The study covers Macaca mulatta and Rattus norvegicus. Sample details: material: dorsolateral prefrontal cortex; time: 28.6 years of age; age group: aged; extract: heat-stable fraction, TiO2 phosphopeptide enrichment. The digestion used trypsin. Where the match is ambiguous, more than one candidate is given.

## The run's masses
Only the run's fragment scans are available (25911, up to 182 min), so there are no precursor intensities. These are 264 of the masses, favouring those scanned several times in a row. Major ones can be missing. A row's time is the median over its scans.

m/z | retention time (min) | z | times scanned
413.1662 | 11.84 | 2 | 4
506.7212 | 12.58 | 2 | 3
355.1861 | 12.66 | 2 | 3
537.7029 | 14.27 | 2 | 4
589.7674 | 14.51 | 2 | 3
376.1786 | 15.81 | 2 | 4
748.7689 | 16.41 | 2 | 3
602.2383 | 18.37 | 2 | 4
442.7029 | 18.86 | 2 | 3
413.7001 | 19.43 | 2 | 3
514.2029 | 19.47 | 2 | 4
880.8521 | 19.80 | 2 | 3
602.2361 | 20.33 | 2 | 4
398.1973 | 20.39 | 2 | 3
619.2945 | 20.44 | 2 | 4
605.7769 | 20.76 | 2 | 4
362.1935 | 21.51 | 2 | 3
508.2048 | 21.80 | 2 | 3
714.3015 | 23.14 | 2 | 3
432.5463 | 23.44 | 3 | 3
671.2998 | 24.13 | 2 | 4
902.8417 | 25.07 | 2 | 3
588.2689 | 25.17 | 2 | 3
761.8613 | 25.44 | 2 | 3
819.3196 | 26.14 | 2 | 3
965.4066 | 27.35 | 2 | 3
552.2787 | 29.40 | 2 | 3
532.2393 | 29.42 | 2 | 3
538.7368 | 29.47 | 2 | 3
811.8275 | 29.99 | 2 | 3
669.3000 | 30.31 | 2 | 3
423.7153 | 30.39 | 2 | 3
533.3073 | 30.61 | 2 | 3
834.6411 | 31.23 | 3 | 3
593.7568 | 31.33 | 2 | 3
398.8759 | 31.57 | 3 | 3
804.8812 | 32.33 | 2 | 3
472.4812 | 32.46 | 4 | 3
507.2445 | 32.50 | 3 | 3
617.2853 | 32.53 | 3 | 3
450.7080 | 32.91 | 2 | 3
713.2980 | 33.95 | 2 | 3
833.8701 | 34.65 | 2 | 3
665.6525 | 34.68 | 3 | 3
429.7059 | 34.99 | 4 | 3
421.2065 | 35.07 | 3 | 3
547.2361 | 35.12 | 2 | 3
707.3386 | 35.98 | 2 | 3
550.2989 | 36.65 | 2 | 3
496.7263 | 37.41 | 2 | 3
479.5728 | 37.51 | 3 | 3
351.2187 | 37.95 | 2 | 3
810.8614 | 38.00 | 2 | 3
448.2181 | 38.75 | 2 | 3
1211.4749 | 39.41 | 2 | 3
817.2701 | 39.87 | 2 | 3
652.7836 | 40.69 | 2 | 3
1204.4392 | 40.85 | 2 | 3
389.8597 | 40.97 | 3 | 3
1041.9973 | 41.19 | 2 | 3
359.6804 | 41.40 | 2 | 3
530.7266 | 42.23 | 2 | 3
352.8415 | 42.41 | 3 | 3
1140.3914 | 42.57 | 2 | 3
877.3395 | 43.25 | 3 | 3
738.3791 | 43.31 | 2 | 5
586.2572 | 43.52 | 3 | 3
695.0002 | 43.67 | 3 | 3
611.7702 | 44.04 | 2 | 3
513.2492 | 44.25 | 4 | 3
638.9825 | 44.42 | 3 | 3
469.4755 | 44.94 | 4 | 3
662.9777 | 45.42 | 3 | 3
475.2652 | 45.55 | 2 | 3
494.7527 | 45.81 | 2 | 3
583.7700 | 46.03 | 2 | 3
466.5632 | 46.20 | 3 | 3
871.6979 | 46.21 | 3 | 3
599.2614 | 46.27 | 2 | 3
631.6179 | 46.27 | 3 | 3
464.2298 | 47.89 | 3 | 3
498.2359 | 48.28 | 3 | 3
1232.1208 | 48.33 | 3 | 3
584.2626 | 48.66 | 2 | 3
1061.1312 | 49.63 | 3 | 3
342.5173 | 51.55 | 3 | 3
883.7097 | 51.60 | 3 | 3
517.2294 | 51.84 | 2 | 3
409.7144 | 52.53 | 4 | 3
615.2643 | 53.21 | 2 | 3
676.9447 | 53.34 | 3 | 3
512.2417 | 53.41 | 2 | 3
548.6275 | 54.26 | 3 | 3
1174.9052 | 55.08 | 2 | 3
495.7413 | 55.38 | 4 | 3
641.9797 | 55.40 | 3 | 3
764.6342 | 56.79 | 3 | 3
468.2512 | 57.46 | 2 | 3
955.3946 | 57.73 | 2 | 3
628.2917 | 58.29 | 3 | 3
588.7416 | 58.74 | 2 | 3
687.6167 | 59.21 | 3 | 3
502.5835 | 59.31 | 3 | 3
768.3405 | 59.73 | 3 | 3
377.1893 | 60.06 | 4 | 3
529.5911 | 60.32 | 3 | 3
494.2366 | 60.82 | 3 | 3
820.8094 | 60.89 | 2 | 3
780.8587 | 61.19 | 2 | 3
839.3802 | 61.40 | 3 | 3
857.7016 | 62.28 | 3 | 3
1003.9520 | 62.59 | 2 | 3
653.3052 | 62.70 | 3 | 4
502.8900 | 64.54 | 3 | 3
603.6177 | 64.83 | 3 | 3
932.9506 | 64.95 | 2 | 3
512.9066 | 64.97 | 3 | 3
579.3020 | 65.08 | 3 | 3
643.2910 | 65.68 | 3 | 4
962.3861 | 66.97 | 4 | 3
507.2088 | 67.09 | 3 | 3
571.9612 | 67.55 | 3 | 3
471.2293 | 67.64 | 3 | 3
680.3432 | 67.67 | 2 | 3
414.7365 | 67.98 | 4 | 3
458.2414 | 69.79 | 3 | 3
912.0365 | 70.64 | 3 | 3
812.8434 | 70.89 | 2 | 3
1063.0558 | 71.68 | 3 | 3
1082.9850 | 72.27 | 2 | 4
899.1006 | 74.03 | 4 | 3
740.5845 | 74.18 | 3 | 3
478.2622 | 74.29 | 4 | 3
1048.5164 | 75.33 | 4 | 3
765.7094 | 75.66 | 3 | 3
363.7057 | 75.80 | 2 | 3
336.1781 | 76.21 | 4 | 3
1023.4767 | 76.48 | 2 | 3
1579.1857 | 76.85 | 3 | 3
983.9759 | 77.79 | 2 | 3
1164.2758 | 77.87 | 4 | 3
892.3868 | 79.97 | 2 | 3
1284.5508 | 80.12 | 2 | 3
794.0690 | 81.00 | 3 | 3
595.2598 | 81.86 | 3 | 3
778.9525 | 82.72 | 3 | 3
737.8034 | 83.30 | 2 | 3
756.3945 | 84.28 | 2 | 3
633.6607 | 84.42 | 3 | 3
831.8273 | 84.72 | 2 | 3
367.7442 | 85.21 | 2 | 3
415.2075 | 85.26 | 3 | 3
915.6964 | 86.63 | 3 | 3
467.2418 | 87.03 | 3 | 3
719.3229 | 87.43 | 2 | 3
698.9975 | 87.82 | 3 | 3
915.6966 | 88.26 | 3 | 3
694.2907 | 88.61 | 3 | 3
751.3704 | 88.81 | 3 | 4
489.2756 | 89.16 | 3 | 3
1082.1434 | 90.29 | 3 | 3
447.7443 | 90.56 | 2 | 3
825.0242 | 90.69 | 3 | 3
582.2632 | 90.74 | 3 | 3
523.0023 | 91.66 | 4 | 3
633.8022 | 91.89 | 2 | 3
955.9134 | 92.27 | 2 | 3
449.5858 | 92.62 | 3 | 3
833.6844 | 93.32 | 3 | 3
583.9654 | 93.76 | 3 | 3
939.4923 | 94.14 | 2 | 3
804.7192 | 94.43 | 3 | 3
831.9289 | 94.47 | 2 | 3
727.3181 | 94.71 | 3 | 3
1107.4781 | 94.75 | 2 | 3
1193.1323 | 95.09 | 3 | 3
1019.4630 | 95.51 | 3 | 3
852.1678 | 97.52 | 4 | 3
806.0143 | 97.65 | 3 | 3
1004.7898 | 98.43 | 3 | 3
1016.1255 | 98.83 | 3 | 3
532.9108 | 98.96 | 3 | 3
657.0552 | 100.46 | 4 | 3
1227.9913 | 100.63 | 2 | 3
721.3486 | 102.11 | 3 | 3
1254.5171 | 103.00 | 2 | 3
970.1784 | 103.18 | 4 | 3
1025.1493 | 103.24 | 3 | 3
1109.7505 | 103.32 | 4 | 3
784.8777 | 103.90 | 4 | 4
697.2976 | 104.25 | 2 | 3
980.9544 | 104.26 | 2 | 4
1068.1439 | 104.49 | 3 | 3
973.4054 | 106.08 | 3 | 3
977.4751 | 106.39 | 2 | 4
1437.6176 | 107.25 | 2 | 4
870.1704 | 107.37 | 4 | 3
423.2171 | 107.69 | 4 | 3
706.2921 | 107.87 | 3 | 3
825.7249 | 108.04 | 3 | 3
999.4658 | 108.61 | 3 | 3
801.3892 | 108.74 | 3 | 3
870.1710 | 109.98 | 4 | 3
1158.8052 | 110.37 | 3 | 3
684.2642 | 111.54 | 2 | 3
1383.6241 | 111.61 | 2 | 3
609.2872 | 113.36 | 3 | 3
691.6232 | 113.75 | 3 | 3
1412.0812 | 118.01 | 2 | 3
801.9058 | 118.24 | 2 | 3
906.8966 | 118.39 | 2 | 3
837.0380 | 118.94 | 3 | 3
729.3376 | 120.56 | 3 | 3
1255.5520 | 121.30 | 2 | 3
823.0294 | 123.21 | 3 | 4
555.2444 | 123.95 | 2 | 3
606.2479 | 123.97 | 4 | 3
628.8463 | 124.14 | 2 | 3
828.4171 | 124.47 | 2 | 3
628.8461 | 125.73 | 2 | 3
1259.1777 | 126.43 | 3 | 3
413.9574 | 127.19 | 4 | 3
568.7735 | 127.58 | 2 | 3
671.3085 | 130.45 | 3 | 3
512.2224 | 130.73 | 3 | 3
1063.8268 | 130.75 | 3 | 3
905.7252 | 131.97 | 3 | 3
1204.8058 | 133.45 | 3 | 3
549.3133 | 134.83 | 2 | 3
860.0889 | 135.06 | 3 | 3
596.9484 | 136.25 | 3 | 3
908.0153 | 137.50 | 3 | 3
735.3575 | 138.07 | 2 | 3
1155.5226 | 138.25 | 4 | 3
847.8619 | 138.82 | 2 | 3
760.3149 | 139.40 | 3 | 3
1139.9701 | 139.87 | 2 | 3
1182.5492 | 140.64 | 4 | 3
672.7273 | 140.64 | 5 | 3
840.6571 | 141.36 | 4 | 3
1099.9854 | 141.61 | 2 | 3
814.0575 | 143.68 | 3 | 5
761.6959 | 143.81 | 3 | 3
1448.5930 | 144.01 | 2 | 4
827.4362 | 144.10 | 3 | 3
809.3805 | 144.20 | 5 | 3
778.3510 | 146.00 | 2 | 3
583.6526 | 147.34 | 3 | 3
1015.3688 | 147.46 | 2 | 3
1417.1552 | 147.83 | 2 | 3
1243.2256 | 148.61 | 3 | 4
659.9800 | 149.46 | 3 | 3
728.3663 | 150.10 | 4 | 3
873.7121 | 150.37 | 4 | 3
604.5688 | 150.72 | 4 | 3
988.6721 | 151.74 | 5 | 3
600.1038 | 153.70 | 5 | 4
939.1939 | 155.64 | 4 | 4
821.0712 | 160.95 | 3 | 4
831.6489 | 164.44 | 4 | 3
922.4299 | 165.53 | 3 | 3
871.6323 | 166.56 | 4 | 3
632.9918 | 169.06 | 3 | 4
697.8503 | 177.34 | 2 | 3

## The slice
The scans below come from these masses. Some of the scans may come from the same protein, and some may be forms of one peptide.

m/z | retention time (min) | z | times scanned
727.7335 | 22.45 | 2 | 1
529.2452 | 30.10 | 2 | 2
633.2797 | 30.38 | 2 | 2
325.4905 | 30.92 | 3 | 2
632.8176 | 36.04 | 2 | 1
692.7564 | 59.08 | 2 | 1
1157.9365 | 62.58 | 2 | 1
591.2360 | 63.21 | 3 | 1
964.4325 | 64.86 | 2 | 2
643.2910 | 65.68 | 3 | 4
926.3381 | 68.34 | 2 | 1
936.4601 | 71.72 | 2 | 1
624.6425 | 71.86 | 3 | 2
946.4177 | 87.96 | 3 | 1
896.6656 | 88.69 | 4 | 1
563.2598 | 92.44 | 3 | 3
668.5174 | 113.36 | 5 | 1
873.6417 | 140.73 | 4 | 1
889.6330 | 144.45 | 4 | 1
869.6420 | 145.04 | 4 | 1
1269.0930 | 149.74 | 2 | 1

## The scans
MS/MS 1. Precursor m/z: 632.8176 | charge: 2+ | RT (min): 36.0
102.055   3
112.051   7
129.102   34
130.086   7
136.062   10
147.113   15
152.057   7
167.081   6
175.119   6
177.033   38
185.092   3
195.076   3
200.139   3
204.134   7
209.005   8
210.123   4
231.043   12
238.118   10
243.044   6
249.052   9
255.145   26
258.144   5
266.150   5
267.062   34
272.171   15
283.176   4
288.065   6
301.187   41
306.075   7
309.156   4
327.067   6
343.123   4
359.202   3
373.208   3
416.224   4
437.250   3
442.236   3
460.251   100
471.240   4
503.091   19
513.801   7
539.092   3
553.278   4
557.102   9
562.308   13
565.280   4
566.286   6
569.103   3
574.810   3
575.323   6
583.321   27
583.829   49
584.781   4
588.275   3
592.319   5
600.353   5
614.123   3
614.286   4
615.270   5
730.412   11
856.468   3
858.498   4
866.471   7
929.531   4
Hits: {"AS(ph)PAKGTISAPGK": 0.99}
Identified fragments: 147.11 is y_1, 204.13 is y_2, 301.19 is y_3, 730.41 is y_8, 858.50 is y_9, 929.53 is y_10, 513.80 is y_11++, 129.10 is y_1-H2O, 130.09 is y_1-NH3, 283.18 is y_3-H2O, 442.24 is y_5-NH3, 238.12 is b_3-H3PO4, 309.16 is b_4-H3PO4, 437.25 is b_5-H3PO4, 866.47 is b_10-H3PO4, 583.83 is parent-H3PO4++, 373.21 is int. TISA

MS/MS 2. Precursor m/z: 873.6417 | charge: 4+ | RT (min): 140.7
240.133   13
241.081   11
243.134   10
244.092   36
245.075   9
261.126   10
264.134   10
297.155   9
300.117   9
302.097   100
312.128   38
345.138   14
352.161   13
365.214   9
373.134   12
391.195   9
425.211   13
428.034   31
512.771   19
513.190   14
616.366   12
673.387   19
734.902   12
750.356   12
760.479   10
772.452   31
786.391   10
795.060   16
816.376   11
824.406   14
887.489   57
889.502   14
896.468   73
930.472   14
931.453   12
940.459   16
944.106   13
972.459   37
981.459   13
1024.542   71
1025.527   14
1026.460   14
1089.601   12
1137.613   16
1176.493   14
Hits: {"GEDAGM(ox)SSEDDGLPRS(ph)PPEMSLLHDVGPGTTIK": 0.60, "GEDAGM(ox)S(ph)SEDDGLPRSPPEMSLLHDVGPGTTIK": 0.15, "GEDAGM(ox)SS(ph)EDDGLPRSPPEMSLLHDVGPGTTIK": 0.15, "anything else": 0.10}
Identified fragments (top candidate): 616.37 is y_6, 673.39 is y_7, 772.45 is y_8, 887.49 is y_9, 1024.54 is y_10, 512.77 is y_10++, 1137.61 is y_11, 734.90 is y_14++, 896.47 is y_17++, 972.46 is y_27+++, 302.10 is b_3, 373.13 is b_4, 513.19 is b_6-CH4SO, 345.14 is a_4, 244.09 is int. DAG, 245.08 is int. ED, 352.16 is int. HDV

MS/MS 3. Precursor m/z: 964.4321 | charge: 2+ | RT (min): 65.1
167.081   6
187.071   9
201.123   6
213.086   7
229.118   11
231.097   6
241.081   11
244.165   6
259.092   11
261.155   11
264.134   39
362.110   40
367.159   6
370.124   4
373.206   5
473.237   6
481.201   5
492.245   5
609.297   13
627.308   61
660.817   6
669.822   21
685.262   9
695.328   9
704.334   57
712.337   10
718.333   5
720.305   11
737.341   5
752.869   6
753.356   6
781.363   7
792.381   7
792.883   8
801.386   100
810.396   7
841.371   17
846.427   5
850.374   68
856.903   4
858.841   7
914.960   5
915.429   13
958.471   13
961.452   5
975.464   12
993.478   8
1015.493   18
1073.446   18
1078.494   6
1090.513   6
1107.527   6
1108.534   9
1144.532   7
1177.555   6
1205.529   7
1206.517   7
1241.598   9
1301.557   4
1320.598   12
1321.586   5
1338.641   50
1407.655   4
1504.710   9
Hits: {"VEPPS(ph)PPEGPPHPGPDGGK": 0.99}
Identified fragments: 261.16 is y_3, 473.24 is y_5, 627.31 is y_7, 958.47 is y_10, 1015.49 is y_11, 1144.53 is y_12, 1241.60 is y_13, 1338.64 is y_14, 669.82 is y_14++, 850.37 is y_17++, 229.12 is b_2, 1301.56 is b_12, 609.30 is y_7-H2O, 660.82 is y_14-H2O++, 1407.66 is y_15-H3PO4, 704.33 is y_15-H3PO4++, 1504.71 is y_16-H3PO4, 801.39 is y_17-H3PO4++, 841.37 is y_17-H2O++, 492.25 is b_5-H3PO4, 201.12 is a_2, 187.07 is int. EG, 213.09 is int. PD, 362.11 is int. PPS(ph), 367.16 is int. PGPD, 481.20 is int. PGPDGG, 685.26 is int. PPS(ph)PPE

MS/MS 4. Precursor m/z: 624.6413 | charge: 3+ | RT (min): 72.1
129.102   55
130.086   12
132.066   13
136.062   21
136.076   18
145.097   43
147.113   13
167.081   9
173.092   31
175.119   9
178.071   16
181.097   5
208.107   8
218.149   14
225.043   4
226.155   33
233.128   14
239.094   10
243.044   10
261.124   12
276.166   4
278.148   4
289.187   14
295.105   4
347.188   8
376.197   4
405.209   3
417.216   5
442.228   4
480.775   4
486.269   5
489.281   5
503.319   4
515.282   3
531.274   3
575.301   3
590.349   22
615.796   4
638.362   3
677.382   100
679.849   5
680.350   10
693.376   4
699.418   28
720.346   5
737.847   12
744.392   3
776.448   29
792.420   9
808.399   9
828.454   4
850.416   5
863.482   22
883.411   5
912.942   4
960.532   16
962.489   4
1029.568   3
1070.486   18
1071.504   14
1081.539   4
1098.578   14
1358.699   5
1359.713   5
Hits: {"ATPKPYSS(ph)PSVSSTLAAK": 0.90, "ATPKPYS(ph)SPSVSSTLAAK": 0.05}
Identified fragments (top candidate): 147.11 is y_1, 218.15 is y_2, 289.19 is y_3, 145.10 is y_3++, 503.32 is y_5, 590.35 is y_6, 677.38 is y_7, 776.45 is y_8, 863.48 is y_9, 960.53 is y_10, 480.78 is y_10++, 737.85 is y_14++, 850.42 is y_16++, 173.09 is b_2, 129.10 is y_1-H2O, 130.09 is y_1-NH3, 1029.57 is y_11-H3PO4, 515.28 is y_11-H3PO4++, 226.16 is int. PK, 233.13 is int. PY-CO, 261.12 is int. PY, 486.27 is int. PKPY, 136.08 is immonium Y

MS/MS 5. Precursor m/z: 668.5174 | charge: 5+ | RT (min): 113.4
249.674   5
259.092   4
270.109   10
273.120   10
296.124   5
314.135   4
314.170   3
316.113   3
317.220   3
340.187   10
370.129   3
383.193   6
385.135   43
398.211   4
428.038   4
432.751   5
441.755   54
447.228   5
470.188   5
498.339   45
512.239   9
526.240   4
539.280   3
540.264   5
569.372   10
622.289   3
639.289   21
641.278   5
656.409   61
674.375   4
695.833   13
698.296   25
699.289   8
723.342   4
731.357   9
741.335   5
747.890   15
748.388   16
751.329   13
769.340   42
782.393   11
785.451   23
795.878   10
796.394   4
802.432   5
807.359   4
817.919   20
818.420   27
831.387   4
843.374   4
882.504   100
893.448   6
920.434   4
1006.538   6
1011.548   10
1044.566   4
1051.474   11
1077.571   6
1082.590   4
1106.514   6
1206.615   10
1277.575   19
Hits: {"AS(ph)LEEEGAPGDDPSGRPATPELAEPESAPILR": 0.85, "anything else": 0.15}
Identified fragments: 498.34 is y_4, 249.67 is y_4++, 569.37 is y_5, 656.41 is y_6, 785.45 is y_7, 882.50 is y_8, 441.76 is y_8++, 1011.55 is y_9, 1082.59 is y_10, 1044.57 is y_20++, 432.75 is y_8-H2O++, 383.19 is b_4-H3PO4, 512.24 is b_5-H3PO4, 641.28 is b_6-H3PO4, 698.30 is b_7-H3PO4, 769.34 is b_8-H3PO4, 259.09 is int. EE, 270.11 is int. PGD, 296.12 is int. PES-H2O, 314.14 is int. PES, 314.17 is int. ELA, 316.11 is int. EEG, 340.19 is int. PEL, 385.14 is int. PGDD, 540.26 is int. PELAE

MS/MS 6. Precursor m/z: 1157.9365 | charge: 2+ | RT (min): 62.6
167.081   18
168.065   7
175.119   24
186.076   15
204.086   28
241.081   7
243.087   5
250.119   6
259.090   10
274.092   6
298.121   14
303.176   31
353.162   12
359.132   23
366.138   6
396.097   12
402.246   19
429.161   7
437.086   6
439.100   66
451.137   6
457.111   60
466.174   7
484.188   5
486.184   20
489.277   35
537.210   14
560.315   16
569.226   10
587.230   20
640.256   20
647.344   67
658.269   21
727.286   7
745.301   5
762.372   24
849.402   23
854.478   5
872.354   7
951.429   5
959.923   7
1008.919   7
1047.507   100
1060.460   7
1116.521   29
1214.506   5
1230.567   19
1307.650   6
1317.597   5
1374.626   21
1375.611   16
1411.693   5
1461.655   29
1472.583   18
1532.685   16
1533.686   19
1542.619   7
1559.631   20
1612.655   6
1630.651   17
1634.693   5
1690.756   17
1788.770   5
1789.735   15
Hits: {"MS(ph)PMGTASGSNS(ph)PTSDSASVQR": 0.99}
Identified fragments: 175.12 is y_1, 303.18 is y_2, 402.25 is y_3, 489.28 is y_4, 560.32 is y_5, 647.34 is y_6, 762.37 is y_7, 849.40 is y_8, 1047.51 is y_10, 1214.51 is y_11, 1472.58 is y_14, 1559.63 is y_15, 1630.65 is y_16, 1008.92 is y_20++, 396.10 is b_3, 1116.52 is y_11-H3PO4, 1230.57 is y_12-H3PO4, 1317.60 is y_13-H3PO4, 1374.63 is y_14-H3PO4, 1461.66 is y_15-H3PO4, 1542.62 is y_15-NH3, 1532.69 is y_16-H3PO4, 1612.66 is y_16-H2O, 1690.76 is y_18-H3PO4, 959.92 is y_20-H3PO4++, 298.12 is b_3-H3PO4, 429.16 is b_4-H3PO4, 486.18 is b_5-H3PO4, 587.23 is b_6-H3PO4, 658.27 is b_7-H3PO4, 745.30 is b_8-H3PO4, 1533.69 is y_16-H3PO4 isotope

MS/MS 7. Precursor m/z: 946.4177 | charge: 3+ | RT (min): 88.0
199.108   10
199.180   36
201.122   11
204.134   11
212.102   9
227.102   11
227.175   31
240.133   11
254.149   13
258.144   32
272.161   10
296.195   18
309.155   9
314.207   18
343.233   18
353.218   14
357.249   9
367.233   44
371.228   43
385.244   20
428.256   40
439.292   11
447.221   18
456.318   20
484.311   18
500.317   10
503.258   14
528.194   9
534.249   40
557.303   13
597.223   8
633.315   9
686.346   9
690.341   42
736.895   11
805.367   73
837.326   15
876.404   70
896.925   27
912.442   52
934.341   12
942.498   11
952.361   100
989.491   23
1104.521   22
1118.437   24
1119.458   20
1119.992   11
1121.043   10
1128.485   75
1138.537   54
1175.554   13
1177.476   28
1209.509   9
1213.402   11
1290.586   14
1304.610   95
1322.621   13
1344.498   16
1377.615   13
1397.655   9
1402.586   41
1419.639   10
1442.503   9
Hits: {"LLSAVPEEGDATHDPS(ph)PEPEEEPGVR": 0.90}
Identified fragments: 428.26 is y_4, 557.30 is y_5, 686.35 is y_6, 912.44 is y_8, 1138.54 is y_10, 1402.59 is y_12, 1177.48 is y_21++, 227.18 is b_2, 314.21 is b_3, 385.24 is b_4, 484.31 is b_5, 1304.61 is y_12-H3PO4, 1419.64 is y_13-H3PO4, 1128.49 is y_21-H3PO4++, 296.20 is b_3-H2O, 367.23 is b_4-H2O, 199.18 is a_2, 357.25 is a_4, 456.32 is a_5, 240.13 is int. SAV-H2O, 254.15 is int. PGV, 258.14 is int. SAV, 272.16 is int. LSA, 371.23 is int. LSAV, 528.19 is int. PEEGD

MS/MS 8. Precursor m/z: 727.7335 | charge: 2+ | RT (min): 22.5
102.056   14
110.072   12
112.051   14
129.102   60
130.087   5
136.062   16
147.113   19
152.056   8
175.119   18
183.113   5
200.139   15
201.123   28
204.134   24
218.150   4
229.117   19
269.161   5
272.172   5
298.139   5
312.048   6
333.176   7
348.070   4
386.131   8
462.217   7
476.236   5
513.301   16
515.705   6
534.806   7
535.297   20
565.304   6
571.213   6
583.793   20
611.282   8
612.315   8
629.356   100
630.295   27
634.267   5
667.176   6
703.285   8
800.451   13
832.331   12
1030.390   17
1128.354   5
Hits: {"VES(ph)EES(ph)GDEEGK": 0.99}
Identified fragments: 147.11 is y_1, 204.13 is y_2, 333.18 is y_3, 462.22 is y_4, 634.27 is y_6, 229.12 is b_2, 129.10 is y_1-H2O, 130.09 is y_1-NH3, 703.29 is y_7-H3PO4, 832.33 is y_8-H3PO4, 298.14 is b_3-H3PO4, 201.12 is a_2, 102.06 is immonium E

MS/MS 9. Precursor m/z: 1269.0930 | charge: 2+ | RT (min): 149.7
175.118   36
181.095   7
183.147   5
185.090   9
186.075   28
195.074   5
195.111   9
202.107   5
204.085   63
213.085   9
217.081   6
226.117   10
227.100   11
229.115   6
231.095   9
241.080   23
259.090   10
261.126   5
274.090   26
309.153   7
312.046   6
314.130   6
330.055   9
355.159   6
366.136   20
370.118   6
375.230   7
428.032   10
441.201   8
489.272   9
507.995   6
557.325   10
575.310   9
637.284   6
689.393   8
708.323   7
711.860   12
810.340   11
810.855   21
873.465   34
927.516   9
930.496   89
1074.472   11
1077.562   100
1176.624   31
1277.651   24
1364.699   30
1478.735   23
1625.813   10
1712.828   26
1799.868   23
Hits: {"GSGLGS(ph)PTSSFNSTVFGPSSLNSLR at M+1": 0.85, "GS(ph)GLGSPTSSFNSTVFGPSSLNSLR at M+1": 0.10}
Identified fragments (top candidate): 175.12 is y_1, 375.23 is y_3, 489.27 is y_4, 689.39 is y_6, 873.47 is y_8, 930.50 is y_9, 1077.56 is y_10, 1176.62 is y_11, 1277.65 is y_12, 1364.70 is y_13, 1478.74 is y_14, 1625.81 is y_15, 1712.83 is y_16, 1799.87 is y_17, 441.20 is b_6-H3PO4, 1074.47 is b_12-H3PO4, 185.09 is int. PS

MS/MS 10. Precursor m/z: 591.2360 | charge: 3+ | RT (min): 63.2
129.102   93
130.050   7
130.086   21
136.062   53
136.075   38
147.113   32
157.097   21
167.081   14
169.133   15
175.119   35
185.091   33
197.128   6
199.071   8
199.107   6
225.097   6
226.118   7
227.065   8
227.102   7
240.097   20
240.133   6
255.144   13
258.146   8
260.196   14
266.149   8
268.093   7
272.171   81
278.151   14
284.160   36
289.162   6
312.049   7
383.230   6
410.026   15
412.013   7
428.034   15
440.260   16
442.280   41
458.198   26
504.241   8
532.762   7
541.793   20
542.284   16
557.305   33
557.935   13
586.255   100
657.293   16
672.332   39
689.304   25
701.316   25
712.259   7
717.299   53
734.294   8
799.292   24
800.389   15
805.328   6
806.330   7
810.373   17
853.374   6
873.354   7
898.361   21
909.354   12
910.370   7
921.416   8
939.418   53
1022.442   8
Hits: {"RGEDAGMS(ph)SEDDGLPR": 0.50, "RGEDAGMSS(ph)EDDGLPR": 0.45}
Identified fragments (top candidate): 175.12 is y_1, 272.17 is y_2, 442.28 is y_4, 557.31 is y_5, 672.33 is y_6, 458.20 is b_4, 586.26 is b_6, 717.30 is b_7, 799.29 is b_15++, 255.14 is y_2-NH3, 873.35 is b_9-H3PO4, 689.30 is a_7

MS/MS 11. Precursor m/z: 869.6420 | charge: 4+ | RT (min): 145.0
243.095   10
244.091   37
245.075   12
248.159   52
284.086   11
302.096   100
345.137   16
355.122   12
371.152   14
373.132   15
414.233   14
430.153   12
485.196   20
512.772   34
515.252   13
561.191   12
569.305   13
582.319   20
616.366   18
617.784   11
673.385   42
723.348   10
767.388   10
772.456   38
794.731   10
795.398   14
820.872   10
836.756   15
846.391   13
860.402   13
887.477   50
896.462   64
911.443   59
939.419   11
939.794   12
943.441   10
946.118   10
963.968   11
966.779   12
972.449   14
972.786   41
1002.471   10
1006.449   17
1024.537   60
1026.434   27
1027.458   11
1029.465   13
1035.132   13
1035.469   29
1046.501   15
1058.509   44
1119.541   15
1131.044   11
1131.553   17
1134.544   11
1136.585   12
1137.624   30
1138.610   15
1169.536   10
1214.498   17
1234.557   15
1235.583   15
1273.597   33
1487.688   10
Hits: {"GEDAGMSSEDDGLPRS(ph)PPEMSLLHDVGPGTTIK": 0.55, "GEDAGMSS(ph)EDDGLPRSPPEMSLLHDVGPGTTIK": 0.20, "GEDAGMS(ph)SEDDGLPRSPPEMSLLHDVGPGTTIK": 0.15}
Identified fragments (top candidate): 616.37 is y_6, 673.39 is y_7, 772.46 is y_8, 887.48 is y_9, 1024.54 is y_10, 512.77 is y_10++, 1137.62 is y_11, 569.31 is y_11++, 896.46 is y_17++, 794.73 is y_22+++, 943.44 is y_26+++, 972.45 is y_27+++, 1035.13 is y_29+++, 302.10 is b_3, 373.13 is b_4, 430.15 is b_5, 561.19 is b_6, 284.09 is b_3-H2O, 355.12 is b_4-H2O, 345.14 is a_4, 244.09 is int. DAG, 972.79 is y_27+++ isotope, 1035.47 is y_29+++ isotope

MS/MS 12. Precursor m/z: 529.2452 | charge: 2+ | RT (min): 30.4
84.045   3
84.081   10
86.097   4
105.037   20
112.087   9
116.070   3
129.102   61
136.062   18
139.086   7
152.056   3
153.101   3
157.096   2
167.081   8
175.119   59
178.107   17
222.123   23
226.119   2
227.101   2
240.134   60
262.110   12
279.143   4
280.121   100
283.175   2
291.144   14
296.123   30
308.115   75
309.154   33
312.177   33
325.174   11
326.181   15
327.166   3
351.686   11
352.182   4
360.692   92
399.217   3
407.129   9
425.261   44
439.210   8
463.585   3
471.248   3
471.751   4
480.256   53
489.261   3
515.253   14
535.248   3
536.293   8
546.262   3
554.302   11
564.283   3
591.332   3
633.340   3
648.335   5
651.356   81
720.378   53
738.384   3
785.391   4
Hits: {"(pyro)-QKS(ph)PEIHR": 0.99}
Identified fragments: 175.12 is y_1, 312.18 is y_2, 425.26 is y_3, 554.30 is y_4, 651.36 is y_5, 326.18 is y_5++, 240.13 is b_2, 407.13 is b_3, 536.29 is y_4-H2O, 633.34 is y_5-H2O, 720.38 is y_6-H3PO4, 360.69 is y_6-H3PO4++, 222.12 is b_2-H2O, 309.15 is b_3-H3PO4, 535.25 is b_5-H3PO4, 308.12 is b_5-H2O++, 648.34 is b_6-H3PO4, 785.39 is b_7-H3PO4, 84.05 is a_1, 480.26 is parent-H3PO4++, 227.10 is int. PE, 84.08 is immonium K-NH3, 86.10 is immonium L/I, 112.09 is immonium R-NH3

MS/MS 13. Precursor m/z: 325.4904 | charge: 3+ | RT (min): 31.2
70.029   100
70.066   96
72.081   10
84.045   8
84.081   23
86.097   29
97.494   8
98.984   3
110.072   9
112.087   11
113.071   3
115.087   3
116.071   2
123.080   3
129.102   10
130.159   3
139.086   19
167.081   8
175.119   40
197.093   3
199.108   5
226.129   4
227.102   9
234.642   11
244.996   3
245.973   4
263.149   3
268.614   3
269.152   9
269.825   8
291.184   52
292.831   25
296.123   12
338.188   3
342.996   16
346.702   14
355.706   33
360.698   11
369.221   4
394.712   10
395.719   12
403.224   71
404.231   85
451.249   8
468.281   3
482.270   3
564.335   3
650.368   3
Hits: {"S(ph)PEIHRR": 0.99}
Identified fragments: 175.12 is y_1, 468.28 is y_3, 234.64 is y_3++, 291.18 is y_4++, 355.71 is y_5++, 404.23 is y_6++, 269.83 is y_6+++, 451.25 is y_3-NH3, 226.13 is y_3-NH3++, 564.34 is y_4-NH3, 346.70 is y_5-H2O++, 395.72 is y_6-NH3++, 167.08 is b_2-H3PO4, 296.12 is b_3-H3PO4, 292.83 is parent-H3PO4+++, 199.11 is int. PE-CO, 227.10 is int. PE, 70.07 is immonium P, 84.05 is immonium E-H2O, 86.10 is immonium L/I, 110.07 is immonium H, 112.09 is immonium R-NH3

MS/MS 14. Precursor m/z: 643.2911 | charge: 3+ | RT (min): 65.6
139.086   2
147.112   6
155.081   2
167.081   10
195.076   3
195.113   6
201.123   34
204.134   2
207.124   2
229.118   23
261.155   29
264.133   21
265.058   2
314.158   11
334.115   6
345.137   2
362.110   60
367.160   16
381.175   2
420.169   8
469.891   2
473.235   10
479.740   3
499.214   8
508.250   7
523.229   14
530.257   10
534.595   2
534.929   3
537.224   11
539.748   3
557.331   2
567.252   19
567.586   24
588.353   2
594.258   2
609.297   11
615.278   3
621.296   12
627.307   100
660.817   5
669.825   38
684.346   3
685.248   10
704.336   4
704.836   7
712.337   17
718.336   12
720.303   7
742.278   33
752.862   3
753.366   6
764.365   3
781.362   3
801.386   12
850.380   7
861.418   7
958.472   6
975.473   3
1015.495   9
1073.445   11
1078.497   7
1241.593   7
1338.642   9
Same neutral mass as scan 3, at another charge and at about the same time. Recurring here: that scan's y_5, y_7, y_10, y_11, y_13, y_14, y_14++ and y_17++.
Hits: {"VEPPS(ph)PPEGPPHPGPDGGK": 0.99}
Identified fragments: 147.11 is y_1, 204.13 is y_2, 261.16 is y_3, 473.24 is y_5, 530.26 is y_6, 627.31 is y_7, 314.16 is y_7++, 764.37 is y_8, 861.42 is y_9, 958.47 is y_10, 479.74 is y_10++, 1015.50 is y_11, 508.25 is y_11++, 1241.59 is y_13, 621.30 is y_13++, 1338.64 is y_14, 669.83 is y_14++, 850.38 is y_17++, 567.25 is y_17+++, 229.12 is b_2, 609.30 is y_7-H2O, 660.82 is y_14-H2O++, 704.34 is y_15-H3PO4++, 752.86 is y_16-H3PO4++, 801.39 is y_17-H3PO4++, 201.12 is a_2, 155.08 is int. GP, 195.11 is int. PP, 265.06 is int. PS(ph), 362.11 is int. PPS(ph), 367.16 is int. PGPD, 381.18 is int. PPEG, 567.59 is y_17+++ isotope

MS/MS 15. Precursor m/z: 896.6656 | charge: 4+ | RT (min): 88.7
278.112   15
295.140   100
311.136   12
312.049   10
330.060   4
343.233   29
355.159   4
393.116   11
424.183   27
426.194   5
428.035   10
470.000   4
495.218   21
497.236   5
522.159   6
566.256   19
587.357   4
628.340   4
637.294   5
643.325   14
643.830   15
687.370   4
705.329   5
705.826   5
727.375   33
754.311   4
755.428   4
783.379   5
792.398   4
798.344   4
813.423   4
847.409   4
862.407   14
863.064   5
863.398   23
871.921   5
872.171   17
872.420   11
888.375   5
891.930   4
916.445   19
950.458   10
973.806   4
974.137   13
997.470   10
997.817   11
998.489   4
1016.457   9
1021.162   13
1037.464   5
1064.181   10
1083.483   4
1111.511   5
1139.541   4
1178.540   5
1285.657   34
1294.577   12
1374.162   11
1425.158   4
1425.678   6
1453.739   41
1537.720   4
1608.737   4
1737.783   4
Hits: {"S(ph)PQEAAATPGTREPC(cam)PAAQEPAPSEDRNPFPVK at M+1": 0.90}
Identified fragments: 343.23 is y_3, 587.36 is y_5, 1285.66 is y_11, 643.33 is y_11++, 1453.74 is y_13, 727.38 is y_13++, 1374.16 is y_25++, 916.45 is y_25+++, 973.81 is y_27+++, 1021.16 is y_29+++, 1064.18 is y_30+++, 393.12 is b_3, 522.16 is b_4, 783.38 is y_14-NH3++, 847.41 is y_15-NH3++, 295.14 is b_3-H3PO4, 424.18 is b_4-H3PO4, 495.22 is b_5-H3PO4, 566.26 is b_6-H3PO4, 637.29 is b_7-H3PO4, 1016.46 is b_20-H3PO4++, 871.92 is parent-H3PO4++++, 355.16 is int. PQE, 426.19 is int. PQEA, 497.24 is int. PQEAA, 643.83 is y_11++ isotope, 872.17 is parent-H3PO4++++ isotope, 872.42 is parent-H3PO4++++ 2nd isotope, 974.14 is y_27+++ isotope

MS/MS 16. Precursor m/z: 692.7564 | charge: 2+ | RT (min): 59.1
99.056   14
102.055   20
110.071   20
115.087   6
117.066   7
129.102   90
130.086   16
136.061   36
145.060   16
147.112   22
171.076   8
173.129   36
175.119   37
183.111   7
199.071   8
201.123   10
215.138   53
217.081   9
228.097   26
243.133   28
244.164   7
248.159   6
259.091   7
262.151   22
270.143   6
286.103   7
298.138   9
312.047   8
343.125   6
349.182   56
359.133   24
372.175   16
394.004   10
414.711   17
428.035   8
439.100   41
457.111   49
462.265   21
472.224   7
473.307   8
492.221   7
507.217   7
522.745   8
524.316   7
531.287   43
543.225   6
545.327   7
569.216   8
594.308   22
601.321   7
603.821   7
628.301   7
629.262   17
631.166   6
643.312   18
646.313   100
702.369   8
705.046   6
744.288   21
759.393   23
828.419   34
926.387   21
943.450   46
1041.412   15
Hits: {"GSTDS(ph)LDS(ph)LSSR": 0.95}
Identified fragments: 175.12 is y_1, 262.15 is y_2, 349.18 is y_3, 462.27 is y_4, 629.26 is y_5, 744.29 is y_6, 145.06 is b_2, 531.29 is y_5-H3PO4, 646.31 is y_6-H3PO4, 759.39 is y_7-H3PO4, 926.39 is y_8-H3PO4, 1041.41 is y_9-H3PO4, 228.10 is b_3-H2O, 343.13 is b_4-H2O, 117.07 is a_2

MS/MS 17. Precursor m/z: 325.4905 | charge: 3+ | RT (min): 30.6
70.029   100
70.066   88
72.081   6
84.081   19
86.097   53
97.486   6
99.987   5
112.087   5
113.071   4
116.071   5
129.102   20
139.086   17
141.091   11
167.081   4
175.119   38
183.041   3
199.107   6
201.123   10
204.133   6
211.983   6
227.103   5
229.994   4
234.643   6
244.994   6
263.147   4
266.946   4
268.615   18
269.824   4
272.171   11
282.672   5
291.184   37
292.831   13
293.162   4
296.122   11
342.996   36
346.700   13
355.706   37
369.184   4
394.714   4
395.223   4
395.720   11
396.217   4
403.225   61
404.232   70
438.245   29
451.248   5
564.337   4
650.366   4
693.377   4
Same precursor as scan 13. Recurring here: that scan's y_1, y_3++, y_4++, y_5++, y_6++ and y_6+++.
Hits: {"S(ph)PEIHRR": 0.99}
Identified fragments: 175.12 is y_1, 234.64 is y_3++, 291.18 is y_4++, 355.71 is y_5++, 404.23 is y_6++, 269.82 is y_6+++, 451.25 is y_3-NH3, 564.34 is y_4-NH3, 282.67 is y_4-NH3++, 693.38 is y_5-NH3, 346.70 is y_5-H2O++, 395.22 is y_6-H2O++, 395.72 is y_6-NH3++, 167.08 is b_2-H3PO4, 296.12 is b_3-H3PO4, 292.83 is parent-H3PO4+++, 199.11 is int. PE-CO, 227.10 is int. PE, 70.07 is immonium P, 86.10 is immonium L/I, 112.09 is immonium R-NH3

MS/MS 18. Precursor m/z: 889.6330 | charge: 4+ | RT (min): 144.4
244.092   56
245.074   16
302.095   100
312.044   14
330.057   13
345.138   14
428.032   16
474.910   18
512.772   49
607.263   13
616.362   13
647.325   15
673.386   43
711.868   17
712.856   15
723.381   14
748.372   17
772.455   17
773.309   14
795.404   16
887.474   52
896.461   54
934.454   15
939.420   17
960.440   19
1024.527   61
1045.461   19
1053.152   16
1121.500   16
Hits: {"GEDAGMS(ph)SEDDGLPRS(ph)PPEMSLLHDVGPGTTIK": 0.25, "GEDAGMSS(ph)EDDGLPRS(ph)PPEMSLLHDVGPGTTIK": 0.25, "anything else": 0.50}
Identified fragments (top candidate): 616.36 is y_6, 673.39 is y_7, 772.46 is y_8, 887.47 is y_9, 1024.53 is y_10, 512.77 is y_10++, 896.46 is y_17++, 302.10 is b_3, 244.09 is int. DAG, 245.07 is int. ED

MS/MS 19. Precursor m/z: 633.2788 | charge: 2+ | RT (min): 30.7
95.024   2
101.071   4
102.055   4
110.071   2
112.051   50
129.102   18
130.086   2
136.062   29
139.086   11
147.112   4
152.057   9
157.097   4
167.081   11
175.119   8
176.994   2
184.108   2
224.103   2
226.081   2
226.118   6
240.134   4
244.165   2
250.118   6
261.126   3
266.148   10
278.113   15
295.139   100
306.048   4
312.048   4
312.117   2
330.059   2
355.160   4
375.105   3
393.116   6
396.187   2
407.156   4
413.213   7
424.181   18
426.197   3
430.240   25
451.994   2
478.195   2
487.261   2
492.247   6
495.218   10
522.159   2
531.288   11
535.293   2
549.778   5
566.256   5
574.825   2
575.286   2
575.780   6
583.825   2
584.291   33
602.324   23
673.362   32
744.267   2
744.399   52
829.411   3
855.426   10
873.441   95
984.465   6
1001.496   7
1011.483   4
Hits: {"S(ph)PQEAAATPGTR": 0.99}
Identified fragments: 175.12 is y_1, 430.24 is y_4, 531.29 is y_5, 602.32 is y_6, 673.36 is y_7, 744.40 is y_8, 873.44 is y_9, 1001.50 is y_10, 549.78 is y_11++, 393.12 is b_3, 522.16 is b_4, 413.21 is y_4-NH3, 855.43 is y_9-H2O, 984.47 is y_10-NH3, 492.25 is y_10-H2O++, 167.08 is b_2-H3PO4, 295.14 is b_3-H3PO4, 375.11 is b_3-H2O, 424.18 is b_4-H3PO4, 495.22 is b_5-H3PO4, 566.26 is b_6-H3PO4, 584.29 is parent-H3PO4++, 226.12 is int. PQ, 355.16 is int. PQE, 426.20 is int. PQEA, 101.07 is immonium Q, 102.06 is immonium E

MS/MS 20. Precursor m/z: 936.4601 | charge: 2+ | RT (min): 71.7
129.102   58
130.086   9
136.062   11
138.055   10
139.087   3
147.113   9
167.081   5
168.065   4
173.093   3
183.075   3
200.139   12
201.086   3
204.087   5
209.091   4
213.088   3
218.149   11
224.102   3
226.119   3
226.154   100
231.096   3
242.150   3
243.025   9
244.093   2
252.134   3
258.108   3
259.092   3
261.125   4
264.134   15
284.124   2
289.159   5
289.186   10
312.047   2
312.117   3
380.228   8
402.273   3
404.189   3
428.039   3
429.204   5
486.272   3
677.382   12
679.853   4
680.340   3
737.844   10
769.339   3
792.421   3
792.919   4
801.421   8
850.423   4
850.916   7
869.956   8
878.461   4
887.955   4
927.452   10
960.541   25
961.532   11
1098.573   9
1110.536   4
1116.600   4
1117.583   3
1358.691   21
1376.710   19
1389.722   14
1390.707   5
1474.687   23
Same neutral mass as scan 4, in a different charge state and at about the same time. Recurring here: scan 4's b_2, y_1, y_2, y_3, y_7, y_10, y_14++ and y_16++.
Hits: {"ATPKPYSS(ph)PSVSSTLAAK": 0.70, "ATPKPYS(ph)SPSVSSTLAAK": 0.25}
Identified fragments (top candidate): 147.11 is y_1, 218.15 is y_2, 289.19 is y_3, 402.27 is y_4, 677.38 is y_7, 960.54 is y_10, 1474.69 is y_14, 737.84 is y_14++, 850.42 is y_16++, 173.09 is b_2, 129.10 is y_1-H2O, 130.09 is y_1-NH3, 200.14 is y_2-H2O, 1116.60 is y_12-H3PO4, 1376.71 is y_14-H3PO4, 801.42 is y_16-H3PO4++, 252.13 is b_3-H2O, 380.23 is b_4-H2O, 242.15 is a_3, 927.45 is parent-H2O++, 486.27 is int. PKPY

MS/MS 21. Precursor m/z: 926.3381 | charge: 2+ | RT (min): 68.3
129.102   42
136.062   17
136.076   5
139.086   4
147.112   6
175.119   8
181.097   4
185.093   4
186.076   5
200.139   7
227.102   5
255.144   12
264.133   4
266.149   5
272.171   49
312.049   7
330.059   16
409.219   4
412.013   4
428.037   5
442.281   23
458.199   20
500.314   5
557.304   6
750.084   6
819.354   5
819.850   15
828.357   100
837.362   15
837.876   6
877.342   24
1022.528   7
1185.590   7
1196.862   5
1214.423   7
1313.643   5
Hits: {"RGEDAGMS(ph)S(ph)EDDGLPR": 0.90}
Identified fragments: 175.12 is y_1, 272.17 is y_2, 442.28 is y_4, 557.30 is y_5, 458.20 is b_4, 255.14 is y_2-NH3, 877.34 is parent-H3PO4++

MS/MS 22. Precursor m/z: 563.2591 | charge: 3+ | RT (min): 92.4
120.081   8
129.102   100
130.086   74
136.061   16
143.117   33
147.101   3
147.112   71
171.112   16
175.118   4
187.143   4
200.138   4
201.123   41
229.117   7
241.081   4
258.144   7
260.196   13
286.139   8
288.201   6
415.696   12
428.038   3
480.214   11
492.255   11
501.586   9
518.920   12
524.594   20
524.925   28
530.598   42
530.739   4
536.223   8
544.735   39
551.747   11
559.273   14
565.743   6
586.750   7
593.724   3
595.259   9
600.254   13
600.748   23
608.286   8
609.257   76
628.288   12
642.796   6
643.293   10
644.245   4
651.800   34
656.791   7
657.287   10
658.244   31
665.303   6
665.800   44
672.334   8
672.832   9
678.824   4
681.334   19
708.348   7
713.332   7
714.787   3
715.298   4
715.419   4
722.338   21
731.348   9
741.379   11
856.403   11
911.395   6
Hits: no reliable match

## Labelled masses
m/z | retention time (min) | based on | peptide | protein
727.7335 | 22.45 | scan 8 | VES(ph)EES(ph)GDEEGK | Ppp1r7
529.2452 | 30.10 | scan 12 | (pyro)-QKS(ph)PEIHR | BCLAF1
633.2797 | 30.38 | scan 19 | S(ph)PQEAAATPGTR | CRACDL
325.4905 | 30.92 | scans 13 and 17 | S(ph)PEIHRR | BCLAF1
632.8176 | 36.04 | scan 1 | AS(ph)PAKGTISAPGK | TCOF1
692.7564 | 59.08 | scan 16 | GSTDS(ph)LDS(ph)LSSR | PPP1R9A
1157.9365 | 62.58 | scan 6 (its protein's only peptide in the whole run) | MS(ph)PMGTASGSNS(ph)PTSDSASVQR | Zfand5 (rests on one peptide)
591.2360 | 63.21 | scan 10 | RGEDAGMS(ph)SEDDGLPR (site uncertain) | CRACDL
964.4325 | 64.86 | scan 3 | VEPPS(ph)PPEGPPHPGPDGGK | CRACDL
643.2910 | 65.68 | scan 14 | VEPPS(ph)PPEGPPHPGPDGGK | CRACDL
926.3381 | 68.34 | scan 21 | RGEDAGMS(ph)S(ph)EDDGLPR | CRACDL
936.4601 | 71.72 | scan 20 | ATPKPYSS(ph)PSVSSTLAAK (site uncertain) | TCOF1
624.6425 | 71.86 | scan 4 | ATPKPYSS(ph)PSVSSTLAAK (site uncertain) | TCOF1
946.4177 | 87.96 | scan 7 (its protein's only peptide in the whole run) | LLSAVPEEGDATHDPS(ph)PEPEEEPGVR | PSD2 (rests on one peptide)
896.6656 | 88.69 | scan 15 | S(ph)PQEAAATPGTREPC(cam)PAAQEPAPSEDRNPFPVK at M+1 | CRACDL
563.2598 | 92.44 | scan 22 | unknown | -
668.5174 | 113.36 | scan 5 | AS(ph)LEEEGAPGDDPSGRPATPELAEPESAPILR | CRACDL
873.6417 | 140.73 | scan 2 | GEDAGM(ox)SSEDDGLPRS(ph)PPEMSLLHDVGPGTTIK (site uncertain) | CRACDL
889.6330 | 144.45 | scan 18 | GEDAGMS(ph)SEDDGLPRS(ph)PPEMSLLHDVGPGTTIK (only a guess) | CRACDL, if the peptide is right
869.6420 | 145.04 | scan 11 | GEDAGMSSEDDGLPRS(ph)PPEMSLLHDVGPGTTIK (site uncertain) | CRACDL
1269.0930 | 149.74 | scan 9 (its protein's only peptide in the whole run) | GSGLGS(ph)PTSSFNSTVFGPSSLNSLR at M+1 (site uncertain) | FOXO3 (rests on one peptide)

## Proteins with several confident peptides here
- Scans 1, 4 and 20: 2 peptides of Treacle ribosome biogenesis factor 1 (TCOF1, A0A5F8AIZ1). These scans cover residues 923-935 and 1424-1441 of its 1652 residues.
- Scans 2, 3, 5, 10, 11, 14, 15, 19 and 21: 6 peptides of CRACD like (CRACDL, A0A1D5Q703). These scans cover residues 175-208, 348-398 and 752-784 of its 1055 residues. Scan 18 may belong here too.
- Scans 12, 13 and 17: 2 peptides of BCL2 associated transcription factor 1 (BCLAF1, H9G2F9). These scans cover residues 646-654 of its 921 residues.